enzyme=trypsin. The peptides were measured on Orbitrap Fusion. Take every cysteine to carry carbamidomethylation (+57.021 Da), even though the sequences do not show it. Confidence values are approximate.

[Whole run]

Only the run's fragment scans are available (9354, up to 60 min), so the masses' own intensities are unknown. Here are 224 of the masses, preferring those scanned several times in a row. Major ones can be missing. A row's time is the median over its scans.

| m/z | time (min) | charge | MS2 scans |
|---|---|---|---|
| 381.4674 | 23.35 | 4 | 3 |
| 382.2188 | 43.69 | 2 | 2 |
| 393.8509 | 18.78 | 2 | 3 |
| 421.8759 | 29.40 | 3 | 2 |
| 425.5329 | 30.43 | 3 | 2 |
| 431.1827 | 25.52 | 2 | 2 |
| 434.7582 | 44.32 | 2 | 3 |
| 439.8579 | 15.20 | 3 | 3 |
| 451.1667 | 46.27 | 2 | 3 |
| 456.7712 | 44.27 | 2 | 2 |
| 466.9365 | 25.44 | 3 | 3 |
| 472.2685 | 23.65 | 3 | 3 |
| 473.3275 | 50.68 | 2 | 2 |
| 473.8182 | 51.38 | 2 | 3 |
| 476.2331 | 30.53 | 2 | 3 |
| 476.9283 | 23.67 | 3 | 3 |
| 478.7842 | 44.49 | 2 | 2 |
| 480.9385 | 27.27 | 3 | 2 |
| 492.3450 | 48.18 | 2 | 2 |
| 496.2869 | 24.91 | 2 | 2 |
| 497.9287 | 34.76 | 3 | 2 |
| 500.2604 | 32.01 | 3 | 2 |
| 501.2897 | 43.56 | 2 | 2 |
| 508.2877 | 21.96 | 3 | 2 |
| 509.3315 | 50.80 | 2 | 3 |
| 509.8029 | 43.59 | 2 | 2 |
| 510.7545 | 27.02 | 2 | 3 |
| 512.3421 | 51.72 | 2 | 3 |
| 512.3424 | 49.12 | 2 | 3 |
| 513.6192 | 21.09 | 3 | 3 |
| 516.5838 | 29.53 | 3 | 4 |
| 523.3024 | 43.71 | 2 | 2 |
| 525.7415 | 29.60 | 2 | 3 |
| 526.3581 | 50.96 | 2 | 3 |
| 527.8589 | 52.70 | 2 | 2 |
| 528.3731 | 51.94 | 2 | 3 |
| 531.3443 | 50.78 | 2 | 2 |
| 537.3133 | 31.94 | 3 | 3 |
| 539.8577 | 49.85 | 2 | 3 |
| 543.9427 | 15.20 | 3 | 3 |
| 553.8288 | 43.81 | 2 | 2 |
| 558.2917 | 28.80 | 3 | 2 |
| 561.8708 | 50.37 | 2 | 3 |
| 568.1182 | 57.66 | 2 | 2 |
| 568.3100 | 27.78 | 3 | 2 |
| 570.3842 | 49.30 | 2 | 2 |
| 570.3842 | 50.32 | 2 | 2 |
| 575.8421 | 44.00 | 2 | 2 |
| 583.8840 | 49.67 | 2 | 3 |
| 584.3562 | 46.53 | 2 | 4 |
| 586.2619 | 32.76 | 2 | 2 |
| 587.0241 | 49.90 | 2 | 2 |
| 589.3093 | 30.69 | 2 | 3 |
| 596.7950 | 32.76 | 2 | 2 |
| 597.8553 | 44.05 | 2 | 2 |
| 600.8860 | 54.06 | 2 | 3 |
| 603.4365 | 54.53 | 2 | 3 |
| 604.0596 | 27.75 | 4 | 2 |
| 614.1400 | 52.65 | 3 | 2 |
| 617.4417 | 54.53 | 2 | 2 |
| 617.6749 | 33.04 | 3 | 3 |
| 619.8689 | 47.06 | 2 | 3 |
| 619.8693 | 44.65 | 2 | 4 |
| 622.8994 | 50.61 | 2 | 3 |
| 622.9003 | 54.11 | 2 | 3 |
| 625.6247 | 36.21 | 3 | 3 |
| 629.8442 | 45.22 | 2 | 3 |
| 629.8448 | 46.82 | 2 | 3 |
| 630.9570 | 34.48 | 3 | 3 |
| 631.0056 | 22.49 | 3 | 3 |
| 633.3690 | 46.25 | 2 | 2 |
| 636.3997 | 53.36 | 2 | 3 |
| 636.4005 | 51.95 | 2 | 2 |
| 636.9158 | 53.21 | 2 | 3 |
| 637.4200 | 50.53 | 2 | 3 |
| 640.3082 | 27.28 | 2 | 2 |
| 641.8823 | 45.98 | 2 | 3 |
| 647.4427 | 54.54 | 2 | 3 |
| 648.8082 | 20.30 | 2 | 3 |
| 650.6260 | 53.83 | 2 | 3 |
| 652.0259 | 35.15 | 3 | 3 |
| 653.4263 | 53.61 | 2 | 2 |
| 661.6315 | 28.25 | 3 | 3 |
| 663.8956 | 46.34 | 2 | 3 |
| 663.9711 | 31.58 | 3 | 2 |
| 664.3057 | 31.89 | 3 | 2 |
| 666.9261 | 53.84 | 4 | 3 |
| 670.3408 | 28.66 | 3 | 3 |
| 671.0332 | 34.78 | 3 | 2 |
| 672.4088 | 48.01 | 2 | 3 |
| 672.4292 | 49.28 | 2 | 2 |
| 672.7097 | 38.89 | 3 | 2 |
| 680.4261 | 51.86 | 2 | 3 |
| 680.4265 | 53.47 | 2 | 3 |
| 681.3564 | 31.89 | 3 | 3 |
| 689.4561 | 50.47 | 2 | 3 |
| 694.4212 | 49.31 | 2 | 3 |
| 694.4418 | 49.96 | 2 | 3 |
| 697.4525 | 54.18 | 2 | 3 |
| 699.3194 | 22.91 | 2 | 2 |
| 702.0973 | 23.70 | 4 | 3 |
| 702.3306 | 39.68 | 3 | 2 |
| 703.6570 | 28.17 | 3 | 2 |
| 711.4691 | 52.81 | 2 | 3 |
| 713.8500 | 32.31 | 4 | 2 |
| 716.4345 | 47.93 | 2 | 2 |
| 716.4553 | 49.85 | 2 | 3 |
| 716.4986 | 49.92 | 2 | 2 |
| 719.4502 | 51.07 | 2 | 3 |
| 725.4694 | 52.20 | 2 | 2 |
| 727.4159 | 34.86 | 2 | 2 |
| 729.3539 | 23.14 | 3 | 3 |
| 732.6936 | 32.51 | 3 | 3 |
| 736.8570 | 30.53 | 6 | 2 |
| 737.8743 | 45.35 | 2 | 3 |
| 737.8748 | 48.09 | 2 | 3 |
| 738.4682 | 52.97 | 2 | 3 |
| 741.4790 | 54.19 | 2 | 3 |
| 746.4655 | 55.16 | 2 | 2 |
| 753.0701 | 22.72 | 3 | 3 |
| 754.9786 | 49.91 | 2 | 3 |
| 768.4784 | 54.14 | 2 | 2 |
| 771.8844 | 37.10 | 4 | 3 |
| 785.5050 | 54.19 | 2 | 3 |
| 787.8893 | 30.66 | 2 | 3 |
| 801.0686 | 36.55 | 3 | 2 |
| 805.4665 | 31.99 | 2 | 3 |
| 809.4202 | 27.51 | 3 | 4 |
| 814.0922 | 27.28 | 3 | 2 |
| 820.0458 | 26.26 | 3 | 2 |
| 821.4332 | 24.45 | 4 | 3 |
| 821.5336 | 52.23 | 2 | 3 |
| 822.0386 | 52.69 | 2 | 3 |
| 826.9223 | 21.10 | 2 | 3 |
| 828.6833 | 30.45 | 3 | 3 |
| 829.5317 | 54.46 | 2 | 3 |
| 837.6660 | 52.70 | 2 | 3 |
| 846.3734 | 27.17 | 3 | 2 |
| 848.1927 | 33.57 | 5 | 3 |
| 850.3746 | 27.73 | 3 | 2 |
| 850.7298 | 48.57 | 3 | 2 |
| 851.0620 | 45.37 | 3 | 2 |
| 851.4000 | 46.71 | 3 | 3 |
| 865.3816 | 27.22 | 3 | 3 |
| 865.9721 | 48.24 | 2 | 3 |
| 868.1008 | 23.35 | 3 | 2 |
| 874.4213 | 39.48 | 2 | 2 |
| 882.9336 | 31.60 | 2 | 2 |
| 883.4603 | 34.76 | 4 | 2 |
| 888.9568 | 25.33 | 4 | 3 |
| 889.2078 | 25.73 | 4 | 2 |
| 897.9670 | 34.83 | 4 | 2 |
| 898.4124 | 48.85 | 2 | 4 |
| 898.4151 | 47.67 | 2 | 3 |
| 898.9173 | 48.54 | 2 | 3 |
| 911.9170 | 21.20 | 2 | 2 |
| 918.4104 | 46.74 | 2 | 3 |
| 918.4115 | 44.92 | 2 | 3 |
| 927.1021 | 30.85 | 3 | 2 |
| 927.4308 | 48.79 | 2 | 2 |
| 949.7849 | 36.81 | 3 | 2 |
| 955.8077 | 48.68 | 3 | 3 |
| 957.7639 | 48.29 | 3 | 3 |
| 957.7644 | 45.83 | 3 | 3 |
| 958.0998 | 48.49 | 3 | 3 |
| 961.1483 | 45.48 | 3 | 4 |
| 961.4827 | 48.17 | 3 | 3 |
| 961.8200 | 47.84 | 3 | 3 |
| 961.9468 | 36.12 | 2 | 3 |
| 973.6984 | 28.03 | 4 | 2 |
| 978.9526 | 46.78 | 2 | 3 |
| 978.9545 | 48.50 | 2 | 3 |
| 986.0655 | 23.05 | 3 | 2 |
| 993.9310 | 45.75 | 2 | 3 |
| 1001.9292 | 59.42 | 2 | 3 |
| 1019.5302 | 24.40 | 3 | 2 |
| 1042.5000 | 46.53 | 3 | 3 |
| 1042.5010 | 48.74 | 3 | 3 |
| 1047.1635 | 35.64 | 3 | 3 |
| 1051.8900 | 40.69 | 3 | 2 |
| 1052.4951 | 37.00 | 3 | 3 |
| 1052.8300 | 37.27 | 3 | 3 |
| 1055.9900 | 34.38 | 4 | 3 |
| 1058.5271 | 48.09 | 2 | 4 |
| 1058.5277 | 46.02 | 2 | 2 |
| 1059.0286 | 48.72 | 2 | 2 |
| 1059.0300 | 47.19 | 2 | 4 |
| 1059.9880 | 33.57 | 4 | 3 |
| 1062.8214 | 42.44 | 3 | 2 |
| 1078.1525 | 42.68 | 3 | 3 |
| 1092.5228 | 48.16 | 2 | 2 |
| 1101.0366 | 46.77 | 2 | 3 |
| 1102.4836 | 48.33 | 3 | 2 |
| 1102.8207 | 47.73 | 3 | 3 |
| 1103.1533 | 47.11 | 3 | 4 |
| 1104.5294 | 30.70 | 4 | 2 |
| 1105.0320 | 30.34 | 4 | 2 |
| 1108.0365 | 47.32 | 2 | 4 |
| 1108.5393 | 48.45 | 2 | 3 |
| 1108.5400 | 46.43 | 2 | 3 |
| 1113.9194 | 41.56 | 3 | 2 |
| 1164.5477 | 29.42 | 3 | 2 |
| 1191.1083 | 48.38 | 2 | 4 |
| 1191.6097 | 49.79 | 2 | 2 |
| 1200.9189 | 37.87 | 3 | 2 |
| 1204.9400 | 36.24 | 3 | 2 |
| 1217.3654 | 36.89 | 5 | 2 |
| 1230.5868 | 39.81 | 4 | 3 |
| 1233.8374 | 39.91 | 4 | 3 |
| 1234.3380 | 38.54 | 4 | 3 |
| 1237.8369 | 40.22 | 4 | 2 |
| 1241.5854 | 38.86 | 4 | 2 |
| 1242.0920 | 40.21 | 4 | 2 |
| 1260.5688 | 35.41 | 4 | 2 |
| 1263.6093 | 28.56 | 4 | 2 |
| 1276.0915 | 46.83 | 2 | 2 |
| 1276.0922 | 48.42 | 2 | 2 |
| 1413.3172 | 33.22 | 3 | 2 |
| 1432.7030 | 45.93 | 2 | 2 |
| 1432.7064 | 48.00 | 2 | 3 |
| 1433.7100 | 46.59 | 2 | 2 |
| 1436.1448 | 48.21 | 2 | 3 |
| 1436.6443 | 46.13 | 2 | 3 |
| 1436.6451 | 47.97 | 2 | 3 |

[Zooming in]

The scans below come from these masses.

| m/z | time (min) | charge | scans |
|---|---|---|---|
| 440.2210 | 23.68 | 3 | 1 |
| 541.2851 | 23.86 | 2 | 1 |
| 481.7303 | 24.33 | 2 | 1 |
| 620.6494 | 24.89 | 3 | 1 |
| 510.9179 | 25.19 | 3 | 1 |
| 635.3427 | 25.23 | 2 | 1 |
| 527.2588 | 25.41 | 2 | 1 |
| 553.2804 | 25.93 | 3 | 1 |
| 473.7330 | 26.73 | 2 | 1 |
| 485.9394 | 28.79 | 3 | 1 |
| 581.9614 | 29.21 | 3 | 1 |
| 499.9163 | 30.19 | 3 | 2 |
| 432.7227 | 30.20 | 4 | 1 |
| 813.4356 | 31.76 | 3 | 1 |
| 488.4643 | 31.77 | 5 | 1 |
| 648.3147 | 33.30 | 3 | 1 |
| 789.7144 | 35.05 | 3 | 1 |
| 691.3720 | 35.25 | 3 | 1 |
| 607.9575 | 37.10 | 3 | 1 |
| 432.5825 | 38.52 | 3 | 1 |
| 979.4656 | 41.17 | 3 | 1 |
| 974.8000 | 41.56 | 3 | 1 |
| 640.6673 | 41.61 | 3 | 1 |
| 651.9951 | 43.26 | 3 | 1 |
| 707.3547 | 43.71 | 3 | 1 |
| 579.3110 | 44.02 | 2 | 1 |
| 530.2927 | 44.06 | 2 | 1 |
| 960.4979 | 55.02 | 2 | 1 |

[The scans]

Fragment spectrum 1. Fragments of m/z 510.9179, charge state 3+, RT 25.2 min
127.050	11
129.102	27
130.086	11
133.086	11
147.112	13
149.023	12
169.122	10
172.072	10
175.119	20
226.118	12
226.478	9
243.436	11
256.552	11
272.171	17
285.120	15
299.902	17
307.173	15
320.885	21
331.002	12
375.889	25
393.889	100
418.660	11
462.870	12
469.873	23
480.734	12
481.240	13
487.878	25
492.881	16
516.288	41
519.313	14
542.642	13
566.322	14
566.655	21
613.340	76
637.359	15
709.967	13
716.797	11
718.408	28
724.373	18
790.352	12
Matches:
1) GNFNKNDQPGGNLR | fairly high
What each peak is: 172.07 = b2; 175.12 = y1; 307.17 = y6^2; 516.29 = y5; 613.34 = y6; 724.37 = y7-17; 790.35 = b7

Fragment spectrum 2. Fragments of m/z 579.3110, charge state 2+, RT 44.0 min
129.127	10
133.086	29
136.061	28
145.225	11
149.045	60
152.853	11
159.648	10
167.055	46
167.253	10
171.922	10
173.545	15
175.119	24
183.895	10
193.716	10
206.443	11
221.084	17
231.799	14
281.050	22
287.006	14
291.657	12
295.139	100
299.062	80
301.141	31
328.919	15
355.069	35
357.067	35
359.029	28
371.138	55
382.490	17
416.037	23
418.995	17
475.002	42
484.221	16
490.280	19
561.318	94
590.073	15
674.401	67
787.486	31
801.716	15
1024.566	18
Matches:
1) [Gln->pyro-Glu]-QAGMLIAAMIR | high
What each peak is: 175.12 = y1; 371.14 = b4; 484.22 = b5; 490.28 = y4; 561.32 = y5; 674.40 = y6; 787.49 = y7

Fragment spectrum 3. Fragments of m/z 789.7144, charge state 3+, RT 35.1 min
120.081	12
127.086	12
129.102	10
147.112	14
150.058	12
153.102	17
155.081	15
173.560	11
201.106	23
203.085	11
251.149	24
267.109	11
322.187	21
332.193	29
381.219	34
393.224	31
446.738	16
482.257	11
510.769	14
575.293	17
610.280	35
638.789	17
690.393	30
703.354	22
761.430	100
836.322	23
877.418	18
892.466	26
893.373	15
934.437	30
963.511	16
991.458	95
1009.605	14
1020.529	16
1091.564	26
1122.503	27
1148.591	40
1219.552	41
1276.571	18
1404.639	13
Matches:
1) LHAAPSLAMAGAGPMGGSSGAGWGQK | high
What each peak is: 127.09 = int(GP-28); 129.10 = y1-18; 147.11 = y1; 155.08 = int(GP); 203.09 = int(AM); 251.15 = b2; 322.19 = b3; 332.19 = y3; 381.22 = b8^2; 393.22 = b4; 446.74 = b9^2; 482.26 = b10^2; 510.77 = b11^2; 575.29 = y5; 610.28 = y13^2; 638.79 = y14^2; 690.39 = b7; 703.35 = y7; 761.43 = b8; 877.42 = y9; 892.47 = b9; 934.44 = y10; 963.51 = b10; 991.46 = y11; 1020.53 = b11; 1091.56 = b12; 1122.50 = y12; 1148.59 = b13; 1219.55 = y13; 1276.57 = y14; 1404.64 = y16

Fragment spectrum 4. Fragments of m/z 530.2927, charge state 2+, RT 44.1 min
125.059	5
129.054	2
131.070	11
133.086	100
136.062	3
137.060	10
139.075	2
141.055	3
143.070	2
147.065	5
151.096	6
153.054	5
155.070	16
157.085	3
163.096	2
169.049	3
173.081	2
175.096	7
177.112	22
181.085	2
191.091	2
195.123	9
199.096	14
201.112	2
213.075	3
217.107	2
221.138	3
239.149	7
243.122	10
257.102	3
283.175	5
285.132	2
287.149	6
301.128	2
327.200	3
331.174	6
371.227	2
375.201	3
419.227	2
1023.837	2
Matches:
1) LVSANTVGGNK | low
What each peak is: 371.23 = b4; 375.20 = y4

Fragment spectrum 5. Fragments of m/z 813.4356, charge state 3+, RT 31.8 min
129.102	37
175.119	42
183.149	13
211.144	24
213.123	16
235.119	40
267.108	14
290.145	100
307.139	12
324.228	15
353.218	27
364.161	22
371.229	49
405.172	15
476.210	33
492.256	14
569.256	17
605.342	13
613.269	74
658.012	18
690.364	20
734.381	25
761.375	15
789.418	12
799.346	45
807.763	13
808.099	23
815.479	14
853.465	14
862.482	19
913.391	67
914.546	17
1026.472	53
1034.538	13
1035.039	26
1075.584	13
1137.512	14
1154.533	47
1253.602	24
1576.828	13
Matches:
1) KLEPHEKPLLVQLNWHADDR | high
What each peak is: 175.12 = y1; 183.15 = int(PL-28); 211.14 = int(PL); 235.12 = int(PH); 267.11 = int(HE); 290.15 = y2; 307.14 = y5^2; 324.23 = int(PLL); 353.22 = b3-18; 364.16 = int(EPH); 371.23 = b3; 405.17 = y3; 476.21 = y4; 492.26 = int(PHEK); 569.26 = y9-17^2; 605.34 = b5; 613.27 = y5; 734.38 = b6; 799.35 = y6; 807.76 = prec-17^3; 808.10 = prec-17^3 isotope; 862.48 = b7; 913.39 = y7; 1026.47 = y8; 1034.54 = y17^2; 1035.04 = y17^2 isotope; 1137.51 = y9-17; 1154.53 = y9; 1253.60 = y10; 1576.83 = y13

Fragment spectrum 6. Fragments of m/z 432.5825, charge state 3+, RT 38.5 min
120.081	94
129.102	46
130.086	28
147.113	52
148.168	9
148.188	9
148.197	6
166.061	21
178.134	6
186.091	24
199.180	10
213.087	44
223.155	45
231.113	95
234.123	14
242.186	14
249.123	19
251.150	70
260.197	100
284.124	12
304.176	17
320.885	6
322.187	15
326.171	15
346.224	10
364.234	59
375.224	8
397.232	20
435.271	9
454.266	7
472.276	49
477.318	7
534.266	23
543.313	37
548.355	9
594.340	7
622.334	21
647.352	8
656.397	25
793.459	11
Matches:
1) EFLIHIAPDLK | high
What each peak is: 120.08 = imm(F); 129.10 = y1-18; 130.09 = y1-17; 147.11 = y1; 213.09 = int(PD); 223.16 = int(IH-28); 242.19 = y2-18; 249.12 = a2; 251.15 = int(IH); 260.20 = y2; 284.12 = int(APD); 322.19 = int(HIA); 326.17 = int(PDL); 364.23 = int(LIH); 375.22 = y3; 397.23 = y7^2; 435.27 = int(IHIA); 454.27 = y4-18; 472.28 = y4; 477.32 = int(LIHI); 543.31 = y5; 622.33 = b5-18; 656.40 = y6; 793.46 = y7

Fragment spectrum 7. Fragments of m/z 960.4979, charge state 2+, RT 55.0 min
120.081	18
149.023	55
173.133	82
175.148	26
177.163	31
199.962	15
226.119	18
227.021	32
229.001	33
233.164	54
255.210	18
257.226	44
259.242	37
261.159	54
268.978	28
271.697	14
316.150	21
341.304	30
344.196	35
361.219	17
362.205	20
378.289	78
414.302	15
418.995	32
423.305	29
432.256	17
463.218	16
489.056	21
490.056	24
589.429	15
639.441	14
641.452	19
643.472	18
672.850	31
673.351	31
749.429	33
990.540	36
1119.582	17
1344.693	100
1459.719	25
Matches:
1) LFTVDPQECTIALASVR | high
What each peak is: 120.08 = imm(F); 233.16 = a2; 261.16 = b2; 316.15 = int(TVD); 344.20 = b3-18; 361.22 = y3; 362.21 = b3; 432.26 = y4; 463.22 = int(FTVD); 672.85 = y12^2; 673.35 = b6; 990.54 = y9; 1119.58 = y10; 1344.69 = y12; 1459.72 = y13

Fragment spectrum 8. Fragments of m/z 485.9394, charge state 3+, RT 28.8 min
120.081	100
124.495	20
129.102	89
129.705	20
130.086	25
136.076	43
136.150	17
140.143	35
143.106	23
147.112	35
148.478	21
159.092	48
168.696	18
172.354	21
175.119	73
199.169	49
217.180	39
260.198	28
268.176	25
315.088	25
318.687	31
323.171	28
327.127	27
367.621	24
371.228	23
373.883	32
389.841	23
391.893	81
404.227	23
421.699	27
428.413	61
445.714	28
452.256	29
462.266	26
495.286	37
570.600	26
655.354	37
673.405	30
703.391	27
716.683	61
Matches:
1) KRPSADQWVQLK | fairly high
What each peak is: 129.10 = y1-18; 130.09 = y1-17; 143.11 = b2^2; 147.11 = y1; 159.09 = imm(W); 260.20 = y2; 268.18 = b2-17; 371.23 = y3-17; 655.35 = b6; 673.41 = y5

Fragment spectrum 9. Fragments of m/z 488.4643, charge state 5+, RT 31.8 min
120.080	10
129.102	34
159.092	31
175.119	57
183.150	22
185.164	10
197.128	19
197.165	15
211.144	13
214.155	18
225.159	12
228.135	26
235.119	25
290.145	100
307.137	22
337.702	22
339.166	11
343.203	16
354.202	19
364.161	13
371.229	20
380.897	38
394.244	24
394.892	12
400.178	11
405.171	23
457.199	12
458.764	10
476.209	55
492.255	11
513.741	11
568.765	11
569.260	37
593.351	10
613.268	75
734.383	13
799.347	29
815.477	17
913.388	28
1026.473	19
The same neutral mass as scan 5, in a different charge state and at about the same time. Shared peaks include that scan's y2, y3, y4, y5, y5^2, y6, y7 and y8.
Matches:
1) KLEPHEKPLLVQLNWHADDR | high
What each peak is: 159.09 = imm(W); 175.12 = y1; 183.15 = int(PL-28); 211.14 = int(PL); 225.16 = b2-17; 228.14 = int(VQ); 235.12 = int(PH); 290.15 = y2; 307.14 = y5^2; 354.20 = b3-17; 364.16 = int(EPH); 371.23 = b3; 400.18 = y6^2; 405.17 = y3; 457.20 = y7^2; 476.21 = y4; 492.26 = int(PHEK); 513.74 = y8^2; 568.77 = y9-18^2; 569.26 = y9-17^2; 593.35 = b10^2; 613.27 = y5; 734.38 = b6; 799.35 = y6; 913.39 = y7; 1026.47 = y8

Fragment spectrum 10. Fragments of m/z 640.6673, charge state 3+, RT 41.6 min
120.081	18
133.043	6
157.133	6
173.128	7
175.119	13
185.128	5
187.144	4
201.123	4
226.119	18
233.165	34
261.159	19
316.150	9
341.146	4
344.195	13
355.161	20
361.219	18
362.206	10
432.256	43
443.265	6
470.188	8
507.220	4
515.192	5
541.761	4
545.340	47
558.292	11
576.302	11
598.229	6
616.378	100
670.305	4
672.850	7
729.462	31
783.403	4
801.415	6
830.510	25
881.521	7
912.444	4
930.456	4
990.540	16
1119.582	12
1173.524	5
The same neutral mass as scan 7, at another charge, but 13 min earlier. Recurring here: that scan's b2, b3, y3, y4, y9, y10 and y12^2.
Matches:
1) LFTVDPQECTIALASVR | high
What each peak is: 120.08 = imm(F); 133.04 = imm(C(cam)); 157.13 = int(IA-28); 173.13 = int(TV-28); 175.12 = y1; 185.13 = int(IA); 201.12 = int(TV); 226.12 = int(PQ); 233.17 = a2; 261.16 = b2; 316.15 = int(TVD); 341.15 = int(DPQ); 344.20 = b3-18; 355.16 = int(PQE); 361.22 = y3; 362.21 = b3; 432.26 = y4; 443.27 = b4-18; 470.19 = int(DPQE); 515.19 = int(PQEC); 545.34 = y5; 558.29 = b5-18; 576.30 = b5; 616.38 = y6; 672.85 = y12^2; 729.46 = y7; 783.40 = b7-18; 801.42 = b7; 830.51 = y8; 912.44 = b8-18; 930.46 = b8; 990.54 = y9; 1119.58 = y10; 1173.52 = b10-18

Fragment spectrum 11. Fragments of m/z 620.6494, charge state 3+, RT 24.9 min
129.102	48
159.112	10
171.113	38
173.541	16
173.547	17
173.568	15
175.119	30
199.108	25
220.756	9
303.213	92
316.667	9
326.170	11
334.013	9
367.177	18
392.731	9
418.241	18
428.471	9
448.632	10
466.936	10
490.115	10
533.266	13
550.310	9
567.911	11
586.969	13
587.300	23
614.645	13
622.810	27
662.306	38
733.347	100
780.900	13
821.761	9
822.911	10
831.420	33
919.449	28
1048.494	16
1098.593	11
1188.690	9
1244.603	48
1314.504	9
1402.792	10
Matches:
1) TPTSTKPVESVAEDDKR | high
What each peak is: 171.11 = a2; 175.12 = y1; 199.11 = b2; 303.21 = y2; 326.17 = int(PVE); 367.18 = y6^2; 418.24 = y3; 533.27 = y4; 586.97 = y16^3; 587.30 = y16^3 isotope; 614.65 = prec-18^3; 622.81 = y11^2; 662.31 = y5; 733.35 = y6; 780.90 = y14^2; 822.91 = y15-17^2; 831.42 = y15^2; 919.45 = y8; 1048.49 = y9; 1244.60 = y11

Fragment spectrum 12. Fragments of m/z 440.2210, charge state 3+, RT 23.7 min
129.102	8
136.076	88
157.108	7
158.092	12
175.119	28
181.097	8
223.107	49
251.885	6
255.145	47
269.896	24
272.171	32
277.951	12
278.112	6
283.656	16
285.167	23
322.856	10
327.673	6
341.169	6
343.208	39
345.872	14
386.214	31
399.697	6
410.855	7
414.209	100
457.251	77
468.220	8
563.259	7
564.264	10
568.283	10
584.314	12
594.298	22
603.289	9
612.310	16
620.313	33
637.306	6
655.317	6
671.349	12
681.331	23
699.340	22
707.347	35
Matches:
1) RQEPTSYNAPR | high
What each peak is: 136.08 = imm(Y); 157.11 = y1-18; 158.09 = y1-17; 175.12 = y1; 255.15 = y2-17; 272.17 = y2; 278.11 = int(YN); 285.17 = b2; 341.17 = b6-18^2; 343.21 = y3; 386.21 = a3; 414.21 = b3; 457.25 = y4; 564.26 = b10-17^2; 584.31 = a5; 594.30 = b5-18; 603.29 = y5-17; 612.31 = b5; 620.31 = y5; 671.35 = a6; 681.33 = b6-18; 699.34 = b6; 707.35 = y6

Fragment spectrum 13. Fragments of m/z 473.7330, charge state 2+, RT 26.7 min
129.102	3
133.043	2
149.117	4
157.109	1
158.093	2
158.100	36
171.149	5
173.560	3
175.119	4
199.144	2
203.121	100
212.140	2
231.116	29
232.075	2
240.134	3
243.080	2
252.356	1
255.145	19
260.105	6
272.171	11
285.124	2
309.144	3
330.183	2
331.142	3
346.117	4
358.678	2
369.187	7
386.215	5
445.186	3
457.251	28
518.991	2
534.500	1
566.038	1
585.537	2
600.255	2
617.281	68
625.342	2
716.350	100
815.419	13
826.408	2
Matches:
1) MVVCANPR | high
What each peak is: 133.04 = imm(C(cam)); 157.11 = y1-18; 158.09 = y1-17; 171.15 = int(VV-28); 175.12 = y1; 199.14 = int(VV); 203.12 = a2; 231.12 = b2; 232.08 = int(CA); 255.15 = y2-17; 260.11 = int(VC); 272.17 = y2; 309.14 = y5^2; 330.18 = b3; 331.14 = int(VCA); 346.12 = int(CAN); 358.68 = y6^2; 369.19 = y3-17; 386.22 = y3; 445.19 = int(VCAN); 457.25 = y4; 600.26 = y5-17; 617.28 = y5; 716.35 = y6; 815.42 = y7

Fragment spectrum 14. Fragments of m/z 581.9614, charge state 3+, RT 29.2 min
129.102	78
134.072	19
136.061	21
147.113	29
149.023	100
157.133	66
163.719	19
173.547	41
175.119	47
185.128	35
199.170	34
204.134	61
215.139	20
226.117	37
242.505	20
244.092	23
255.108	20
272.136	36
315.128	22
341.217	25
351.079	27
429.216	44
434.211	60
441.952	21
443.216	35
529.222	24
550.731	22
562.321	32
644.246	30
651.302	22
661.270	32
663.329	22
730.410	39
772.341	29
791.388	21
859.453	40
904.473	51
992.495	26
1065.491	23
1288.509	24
Matches:
1) DRPCDKLEINEAVGK | high
What each peak is: 129.10 = y1-18; 147.11 = y1; 204.13 = y2; 255.11 = b2-17; 272.14 = b2; 315.13 = int(NEA); 434.21 = b7-18^2; 443.22 = b7^2; 529.22 = b4; 644.25 = b5; 730.41 = y7; 772.34 = b6; 859.45 = y8

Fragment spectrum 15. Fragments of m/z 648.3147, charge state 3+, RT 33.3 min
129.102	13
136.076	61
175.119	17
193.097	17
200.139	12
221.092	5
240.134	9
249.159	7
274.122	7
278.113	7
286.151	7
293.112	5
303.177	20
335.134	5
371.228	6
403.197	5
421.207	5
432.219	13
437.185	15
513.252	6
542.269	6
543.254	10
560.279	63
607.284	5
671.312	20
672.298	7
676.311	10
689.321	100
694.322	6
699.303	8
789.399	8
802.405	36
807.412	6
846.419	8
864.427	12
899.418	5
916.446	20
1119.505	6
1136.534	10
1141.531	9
Matches:
1) EKLCYIGYNIEQEQR | high
What each peak is: 136.08 = imm(Y); 175.12 = y1; 193.10 = int(GY-28); 221.09 = int(GY); 240.13 = b2-18; 274.12 = int(LC); 278.11 = int(YN); 286.15 = y2-17; 303.18 = y2; 335.13 = int(GYN); 371.23 = b3; 432.22 = y3; 437.19 = int(LCY); 513.25 = b4-18; 542.27 = y4-18; 543.25 = y4-17; 560.28 = y4; 671.31 = y5-18; 672.30 = y5-17; 676.31 = b5-18; 689.32 = y5; 694.32 = b5; 789.40 = b6-18; 802.41 = y6; 807.41 = b6; 846.42 = b7-18; 864.43 = b7; 899.42 = y7-17; 916.45 = y7; 1119.51 = y9-17; 1136.53 = y9; 1141.53 = b9

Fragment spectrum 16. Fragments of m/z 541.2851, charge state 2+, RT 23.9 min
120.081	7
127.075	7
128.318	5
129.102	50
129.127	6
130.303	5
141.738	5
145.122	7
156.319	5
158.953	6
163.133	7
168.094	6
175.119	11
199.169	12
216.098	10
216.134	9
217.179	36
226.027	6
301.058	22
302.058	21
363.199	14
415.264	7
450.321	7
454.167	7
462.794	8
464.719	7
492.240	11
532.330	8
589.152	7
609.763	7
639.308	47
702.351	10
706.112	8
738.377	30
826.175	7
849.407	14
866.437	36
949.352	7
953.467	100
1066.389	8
Matches:
1) KSQVFESTR | high
What each peak is: 120.08 = imm(F); 175.12 = y1; 216.10 = int(SQ); 216.13 = b2; 363.20 = y3; 492.24 = y4; 639.31 = y5; 702.35 = b6-17; 738.38 = y6; 849.41 = y7-17; 866.44 = y7; 953.47 = y8

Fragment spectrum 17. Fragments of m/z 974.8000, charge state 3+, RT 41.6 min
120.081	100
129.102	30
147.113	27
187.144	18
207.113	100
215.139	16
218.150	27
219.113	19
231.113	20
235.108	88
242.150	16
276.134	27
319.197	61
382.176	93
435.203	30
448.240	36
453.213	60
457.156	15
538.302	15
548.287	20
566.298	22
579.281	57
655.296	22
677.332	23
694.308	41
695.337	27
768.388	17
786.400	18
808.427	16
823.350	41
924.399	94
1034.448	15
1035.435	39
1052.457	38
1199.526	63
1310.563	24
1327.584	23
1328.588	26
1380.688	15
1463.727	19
Matches:
1) SFFALELAN[Deamidated]KEETIQFQTEDMETAK selected as M+1 | medium
2) SFFALELANKEETIQFQTEDMETAK selected as M+2 | very low
The 1 Da shift has two readings: isotope or deamidation.
What each peak is (best match): 120.08 = imm(F); 129.10 = y1-18; 147.11 = y1; 187.14 = int(TI-28); 207.11 = a2; 215.14 = int(TI); 218.15 = y2; 219.11 = int(FA); 235.11 = b2; 242.15 = int(IQ); 276.13 = int(QF); 319.20 = y3; 382.18 = b3; 435.20 = b4-18; 448.24 = y4; 453.21 = b4; 538.30 = a5; 548.29 = b5-18; 566.30 = b5; 579.28 = y5; 655.30 = y11-18^2; 677.33 = b6-18; 694.31 = y6; 695.34 = b6; 808.43 = b7; 823.35 = y7; 924.40 = y8; 1034.45 = y9-18; 1035.44 = y9-17; 1052.46 = y9; 1199.53 = y10; 1310.56 = y11-17; 1327.58 = y11; 1328.59 = y11 isotope

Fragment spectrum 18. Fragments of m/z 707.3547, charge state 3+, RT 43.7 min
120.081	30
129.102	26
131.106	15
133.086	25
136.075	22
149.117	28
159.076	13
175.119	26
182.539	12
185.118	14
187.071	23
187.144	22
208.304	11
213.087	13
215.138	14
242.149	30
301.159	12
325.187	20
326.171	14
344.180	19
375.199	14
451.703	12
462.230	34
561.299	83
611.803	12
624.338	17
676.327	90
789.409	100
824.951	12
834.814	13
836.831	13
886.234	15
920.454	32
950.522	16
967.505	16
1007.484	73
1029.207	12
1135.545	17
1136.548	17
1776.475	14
Matches:
1) DAIQTIETIQSMIDVSAER | high
What each peak is: 159.08 = a2; 175.12 = y1; 187.07 = b2; 187.14 = int(TI-28); 215.14 = int(TI); 242.15 = int(IQ); 326.17 = int(TIE-18); 344.18 = int(TIE); 375.20 = y3; 462.23 = y4; 561.30 = y5; 624.34 = b6-18; 676.33 = y6; 789.41 = y7; 920.45 = y8; 967.51 = y17^2; 1007.48 = y9; 1135.55 = y10; 1136.55 = y10 isotope

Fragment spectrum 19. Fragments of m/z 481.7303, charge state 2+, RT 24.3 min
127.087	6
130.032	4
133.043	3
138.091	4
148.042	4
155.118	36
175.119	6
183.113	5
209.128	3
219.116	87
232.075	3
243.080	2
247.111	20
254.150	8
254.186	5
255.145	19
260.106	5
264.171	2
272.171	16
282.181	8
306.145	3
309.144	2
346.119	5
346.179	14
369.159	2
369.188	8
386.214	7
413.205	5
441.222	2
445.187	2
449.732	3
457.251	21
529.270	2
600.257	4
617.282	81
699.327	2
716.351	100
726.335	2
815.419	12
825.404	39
Relative to scan 13, this peptide measures about 15.99 Da heavier. Recurring here: scan 13's y1, y2, y3, y4, y5, y5^2, y6 and y7. Shifted by that mass: that scan's b2 to 247.11, b3 to 346.18.
Matches:
1) M[Oxidation]VVCANPR | high
What each peak is: 133.04 = imm(C(cam)); 175.12 = y1; 183.11 = b2-64; 219.12 = a2; 232.08 = int(CA); 247.11 = b2; 255.15 = y2-17; 260.11 = int(VC); 272.17 = y2; 282.18 = b3-64; 309.14 = y5^2; 346.12 = int(CAN); 346.18 = b3; 369.19 = y3-17; 386.21 = y3; 445.19 = int(VCAN); 449.73 = prec-64^2; 457.25 = y4; 600.26 = y5-17; 617.28 = y5; 699.33 = y6-17; 716.35 = y6; 815.42 = y7

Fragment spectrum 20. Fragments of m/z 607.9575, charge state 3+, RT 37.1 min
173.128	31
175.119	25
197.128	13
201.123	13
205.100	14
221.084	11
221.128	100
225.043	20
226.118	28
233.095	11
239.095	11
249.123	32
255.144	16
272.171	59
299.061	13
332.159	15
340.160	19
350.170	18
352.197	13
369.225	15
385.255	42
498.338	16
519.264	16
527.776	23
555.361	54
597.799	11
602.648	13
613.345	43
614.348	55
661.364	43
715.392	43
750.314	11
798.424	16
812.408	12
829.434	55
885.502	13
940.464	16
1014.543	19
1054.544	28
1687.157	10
Matches:
1) TFTMTGEPQNCGILPR | high
What each peak is: 175.12 = y1; 205.10 = int(TM-28); 221.13 = a2; 226.12 = int(PQ); 233.10 = int(TM); 249.12 = b2; 255.14 = y2-17; 272.17 = y2; 332.16 = b3-18; 340.16 = int(PQN); 350.17 = b3; 385.26 = y3; 498.34 = y4; 519.26 = y9-17^2; 527.78 = y9^2; 555.36 = y5; 715.39 = y6; 750.31 = b7-18; 812.41 = y7-17; 829.43 = y7; 940.46 = y8-17; 1054.54 = y9

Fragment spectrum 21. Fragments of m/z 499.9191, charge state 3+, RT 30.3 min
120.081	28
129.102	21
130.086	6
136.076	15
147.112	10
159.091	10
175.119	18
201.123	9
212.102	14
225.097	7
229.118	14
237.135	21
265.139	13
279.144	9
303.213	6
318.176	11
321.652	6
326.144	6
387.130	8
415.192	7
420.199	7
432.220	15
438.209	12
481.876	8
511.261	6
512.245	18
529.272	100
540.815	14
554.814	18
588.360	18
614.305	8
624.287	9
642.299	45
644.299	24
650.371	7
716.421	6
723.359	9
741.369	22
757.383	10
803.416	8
Matches:
1) VHSNFGVLDPNNGK | high
What each peak is: 120.08 = imm(F); 129.10 = y1-18; 130.09 = y1-17; 147.11 = y1; 201.12 = int(LD-28); 212.10 = int(PN); 225.10 = int(HS); 229.12 = int(LD); 237.14 = b2; 265.14 = y5^2; 318.18 = y3; 321.65 = b6^2; 326.14 = int(PNN); 415.19 = y4-17; 420.20 = b4-18; 432.22 = y4; 438.21 = b4; 512.25 = y5-17; 529.27 = y5; 614.31 = a6; 624.29 = b6-18; 642.30 = b6; 644.30 = y6; 723.36 = b7-18; 741.37 = b7; 757.38 = y7

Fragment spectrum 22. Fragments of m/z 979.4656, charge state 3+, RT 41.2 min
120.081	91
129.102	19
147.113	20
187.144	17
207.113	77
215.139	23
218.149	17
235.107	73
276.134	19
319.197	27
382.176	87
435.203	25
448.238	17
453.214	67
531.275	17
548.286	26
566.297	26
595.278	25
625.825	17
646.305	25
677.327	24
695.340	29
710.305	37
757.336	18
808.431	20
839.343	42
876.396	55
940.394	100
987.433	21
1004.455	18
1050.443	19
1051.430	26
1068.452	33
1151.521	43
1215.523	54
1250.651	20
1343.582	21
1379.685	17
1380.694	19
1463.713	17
Matches:
1) SFFALELANKEETIQFQTEDM[Oxidation]ETAK | high
What each peak is: 120.08 = imm(F); 129.10 = y1-18; 147.11 = y1; 187.14 = int(TI-28); 207.11 = a2; 215.14 = int(TI); 218.15 = y2; 235.11 = b2; 276.13 = int(QF); 319.20 = y3; 382.18 = b3; 435.20 = b4-18; 448.24 = y4; 453.21 = b4; 531.28 = y5-64; 548.29 = b5-18; 566.30 = b5; 595.28 = y5; 625.83 = b11^2; 646.31 = y6-64; 677.33 = b6-18; 695.34 = b6; 710.31 = y6; 808.43 = b7; 839.34 = y7; 876.40 = y8-64; 940.39 = y8; 1004.46 = y9-64; 1050.44 = y9-18; 1051.43 = y9-17; 1068.45 = y9; 1151.52 = y10-64; 1215.52 = y10; 1250.65 = b11; 1343.58 = y11; 1379.69 = b12; 1380.69 = b12 isotope; 1463.71 = b13-17

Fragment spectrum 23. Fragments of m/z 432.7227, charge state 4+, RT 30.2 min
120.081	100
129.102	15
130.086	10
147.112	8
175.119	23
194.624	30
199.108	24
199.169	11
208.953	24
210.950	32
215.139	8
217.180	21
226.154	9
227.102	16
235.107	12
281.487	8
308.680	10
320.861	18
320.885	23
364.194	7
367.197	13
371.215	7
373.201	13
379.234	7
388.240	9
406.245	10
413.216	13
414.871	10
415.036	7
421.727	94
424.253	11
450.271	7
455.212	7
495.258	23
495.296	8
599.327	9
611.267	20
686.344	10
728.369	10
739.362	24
Matches:
1) KPPTAEDFPELDGRR | high
What each peak is: 120.08 = imm(F); 130.09 = y3^3; 175.12 = y1; 194.62 = y3^2; 199.11 = int(PT); 226.15 = b2; 227.10 = int(PE); 281.49 = y7^3; 308.68 = y5^2; 364.19 = y6-18^2; 367.20 = int(PPTA); 371.22 = y3-17; 373.20 = y6^2; 388.24 = y3; 406.25 = b4-18; 413.22 = y7-17^2; 421.73 = y7^2; 424.25 = b4; 455.21 = int(PELD); 495.26 = y8^2; 495.30 = b5; 599.33 = y5-17; 611.27 = int(PPTAED); 728.37 = y6-17; 739.36 = b7

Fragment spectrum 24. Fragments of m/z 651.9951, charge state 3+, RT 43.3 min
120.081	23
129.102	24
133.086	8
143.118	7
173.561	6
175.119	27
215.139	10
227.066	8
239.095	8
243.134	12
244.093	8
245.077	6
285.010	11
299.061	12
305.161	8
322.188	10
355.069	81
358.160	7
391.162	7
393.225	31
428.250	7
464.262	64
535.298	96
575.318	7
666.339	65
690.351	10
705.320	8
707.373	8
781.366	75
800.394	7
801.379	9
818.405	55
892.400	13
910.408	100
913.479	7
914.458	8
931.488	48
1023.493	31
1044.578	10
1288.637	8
Matches:
1) IKADFDQLLEDMAAAFR | high
What each peak is: 120.08 = imm(F); 175.12 = y1; 215.14 = int(LE-28); 227.07 = int(ED-18); 243.13 = int(LE); 244.09 = int(DQ); 245.08 = int(ED); 305.16 = y2-17; 322.19 = y2; 358.16 = int(LED); 391.16 = int(FDQ); 393.23 = y3; 428.25 = b4; 464.26 = y4; 535.30 = y5; 575.32 = b5; 666.34 = y6; 690.35 = b6; 781.37 = y7; 800.39 = b7-18; 801.38 = b7-17; 818.41 = b7; 892.40 = y8-18; 910.41 = y8; 913.48 = b8-18; 914.46 = b8-17; 931.49 = b8; 1023.49 = y9; 1044.58 = b9; 1288.64 = b11

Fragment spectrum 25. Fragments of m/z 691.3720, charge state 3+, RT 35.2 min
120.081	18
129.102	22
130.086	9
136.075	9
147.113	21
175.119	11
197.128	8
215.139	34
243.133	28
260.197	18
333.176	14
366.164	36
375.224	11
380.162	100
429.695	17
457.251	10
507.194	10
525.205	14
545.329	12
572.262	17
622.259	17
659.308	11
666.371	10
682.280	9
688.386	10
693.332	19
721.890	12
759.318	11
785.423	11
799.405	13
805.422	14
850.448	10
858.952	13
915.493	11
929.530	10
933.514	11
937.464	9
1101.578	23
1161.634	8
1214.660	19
Matches:
1) ELLEQQGIDIKLEMEKR | fairly high
What each peak is: 175.12 = y1; 215.14 = a2; 243.13 = b2; 666.37 = y11^2; 721.89 = y12-17^2; 785.42 = y13-18^2; 805.42 = y6; 858.95 = y14^2; 915.49 = y15^2; 933.51 = y7; 1161.63 = y9

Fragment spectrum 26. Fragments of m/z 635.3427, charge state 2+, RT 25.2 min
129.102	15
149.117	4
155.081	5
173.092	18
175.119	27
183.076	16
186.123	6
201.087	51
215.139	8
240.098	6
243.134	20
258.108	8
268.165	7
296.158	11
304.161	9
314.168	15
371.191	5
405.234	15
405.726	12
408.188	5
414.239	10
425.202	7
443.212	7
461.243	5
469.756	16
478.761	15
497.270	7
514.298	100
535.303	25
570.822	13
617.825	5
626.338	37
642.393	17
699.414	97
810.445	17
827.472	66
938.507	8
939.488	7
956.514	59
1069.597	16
Matches:
1) EALEQGKPIER | high
What each peak is: 173.09 = a2; 175.12 = y1; 183.08 = b2-18; 186.12 = int(GK); 201.09 = b2; 215.14 = int(LE-28); 240.10 = int(EQ-18); 243.13 = int(LE); 258.11 = int(EQ); 296.16 = b3-18; 304.16 = y2; 314.17 = b3; 371.19 = int(LEQ); 405.23 = y7-18^2; 405.73 = y7-17^2; 414.24 = y7^2; 425.20 = b4-18; 443.21 = b4; 469.76 = y8-18^2; 478.76 = y8^2; 497.27 = y4-17; 514.30 = y4; 535.30 = y9^2; 570.82 = y10^2; 626.34 = prec-18^2; 642.39 = y5; 699.41 = y6; 810.45 = y7-17; 827.47 = y7; 938.51 = y8-18; 939.49 = y8-17; 956.51 = y8; 1069.60 = y9

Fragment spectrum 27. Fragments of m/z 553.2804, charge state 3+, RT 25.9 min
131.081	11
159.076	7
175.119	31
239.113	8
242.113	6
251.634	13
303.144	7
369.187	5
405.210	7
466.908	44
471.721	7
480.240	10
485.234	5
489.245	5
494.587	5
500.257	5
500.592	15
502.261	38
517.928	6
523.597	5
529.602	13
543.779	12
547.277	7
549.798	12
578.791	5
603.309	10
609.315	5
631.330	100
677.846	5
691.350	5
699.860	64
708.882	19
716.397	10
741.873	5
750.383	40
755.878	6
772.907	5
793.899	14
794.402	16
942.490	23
Matches:
1) ASTHYRPELTPTER | high
What each peak is: 131.08 = a2; 159.08 = b2; 175.12 = y1; 239.11 = int(TH); 242.11 = b3-18; 251.63 = y4^2; 405.21 = y3; 466.91 = y11^3; 471.72 = b8^2; 485.23 = y4-17; 500.59 = y12^3; 502.26 = y4; 529.60 = y13^3; 547.28 = prec-18^3; 549.80 = y9^2; 578.79 = b10^2; 603.31 = y5; 631.33 = y10^2; 677.85 = b12^2; 691.35 = y11-17^2; 699.86 = y11^2; 716.40 = y6; 741.87 = y12-17^2; 750.38 = y12^2; 793.90 = y13^2; 794.40 = y13^2 isotope; 942.49 = y8

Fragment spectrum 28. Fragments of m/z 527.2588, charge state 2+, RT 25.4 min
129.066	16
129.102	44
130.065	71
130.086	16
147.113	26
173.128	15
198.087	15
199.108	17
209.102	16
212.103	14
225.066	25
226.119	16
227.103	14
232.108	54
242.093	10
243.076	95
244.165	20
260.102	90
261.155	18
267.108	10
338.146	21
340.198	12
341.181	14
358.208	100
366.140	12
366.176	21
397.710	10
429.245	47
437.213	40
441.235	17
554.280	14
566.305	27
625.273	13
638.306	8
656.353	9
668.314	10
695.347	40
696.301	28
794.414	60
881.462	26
Matches:
1) GW[Oxidation]VEHAPNK | medium
What each peak is: 129.10 = y1-18; 130.09 = y1-17; 147.11 = y1; 209.10 = int(HA); 212.10 = int(PN); 232.11 = a2; 242.09 = b2-18; 260.10 = b2; 261.16 = y2; 267.11 = int(EH); 338.15 = int(EHA); 340.20 = y3-18; 341.18 = y3-17; 358.21 = y3; 366.18 = int(VEH); 397.71 = y7^2; 429.25 = y4; 437.21 = int(VEHA); 566.31 = y5; 625.27 = b5; 695.35 = y6; 794.41 = y7

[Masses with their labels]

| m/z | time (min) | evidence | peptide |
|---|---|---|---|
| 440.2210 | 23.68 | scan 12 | RQEPTSYNAPR |
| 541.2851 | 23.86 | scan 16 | KSQVFESTR |
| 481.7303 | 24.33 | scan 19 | M[Oxidation]VVCANPR |
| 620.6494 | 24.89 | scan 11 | TPTSTKPVESVAEDDKR |
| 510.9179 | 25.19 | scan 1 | GNFNKNDQPGGNLR |
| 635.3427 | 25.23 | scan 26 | EALEQGKPIER |
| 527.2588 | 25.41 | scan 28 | GW[Oxidation]VEHAPNK (uncertain) |
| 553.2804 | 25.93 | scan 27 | ASTHYRPELTPTER |
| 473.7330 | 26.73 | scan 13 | MVVCANPR |
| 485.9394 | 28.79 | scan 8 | KRPSADQWVQLK |
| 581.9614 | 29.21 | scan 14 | DRPCDKLEINEAVGK |
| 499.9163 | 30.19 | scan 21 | VHSNFGVLDPNNGK |
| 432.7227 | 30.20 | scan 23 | KPPTAEDFPELDGRR |
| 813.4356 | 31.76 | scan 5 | KLEPHEKPLLVQLNWHADDR |
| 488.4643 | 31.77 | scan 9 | KLEPHEKPLLVQLNWHADDR |
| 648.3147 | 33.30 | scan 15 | EKLCYIGYNIEQEQR |
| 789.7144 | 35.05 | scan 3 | LHAAPSLAMAGAGPMGGSSGAGWGQK |
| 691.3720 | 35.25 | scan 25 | ELLEQQGIDIKLEMEKR |
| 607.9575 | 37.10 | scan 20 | TFTMTGEPQNCGILPR |
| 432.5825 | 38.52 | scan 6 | EFLIHIAPDLK |
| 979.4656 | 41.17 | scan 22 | SFFALELANKEETIQFQTEDM[Oxidation]ETAK |
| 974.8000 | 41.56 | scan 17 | SFFALELAN[Deamidated]KEETIQFQTEDMETAK selected as M+1 (uncertain) |
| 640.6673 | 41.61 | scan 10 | LFTVDPQECTIALASVR |
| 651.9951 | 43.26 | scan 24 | IKADFDQLLEDMAAAFR |
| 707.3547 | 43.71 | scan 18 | DAIQTIETIQSMIDVSAER |
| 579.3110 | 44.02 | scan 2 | [Gln->pyro-Glu]-QAGMLIAAMIR |
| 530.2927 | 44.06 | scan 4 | LVSANTVGGNK (uncertain) |
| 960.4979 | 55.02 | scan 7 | LFTVDPQECTIALASVR |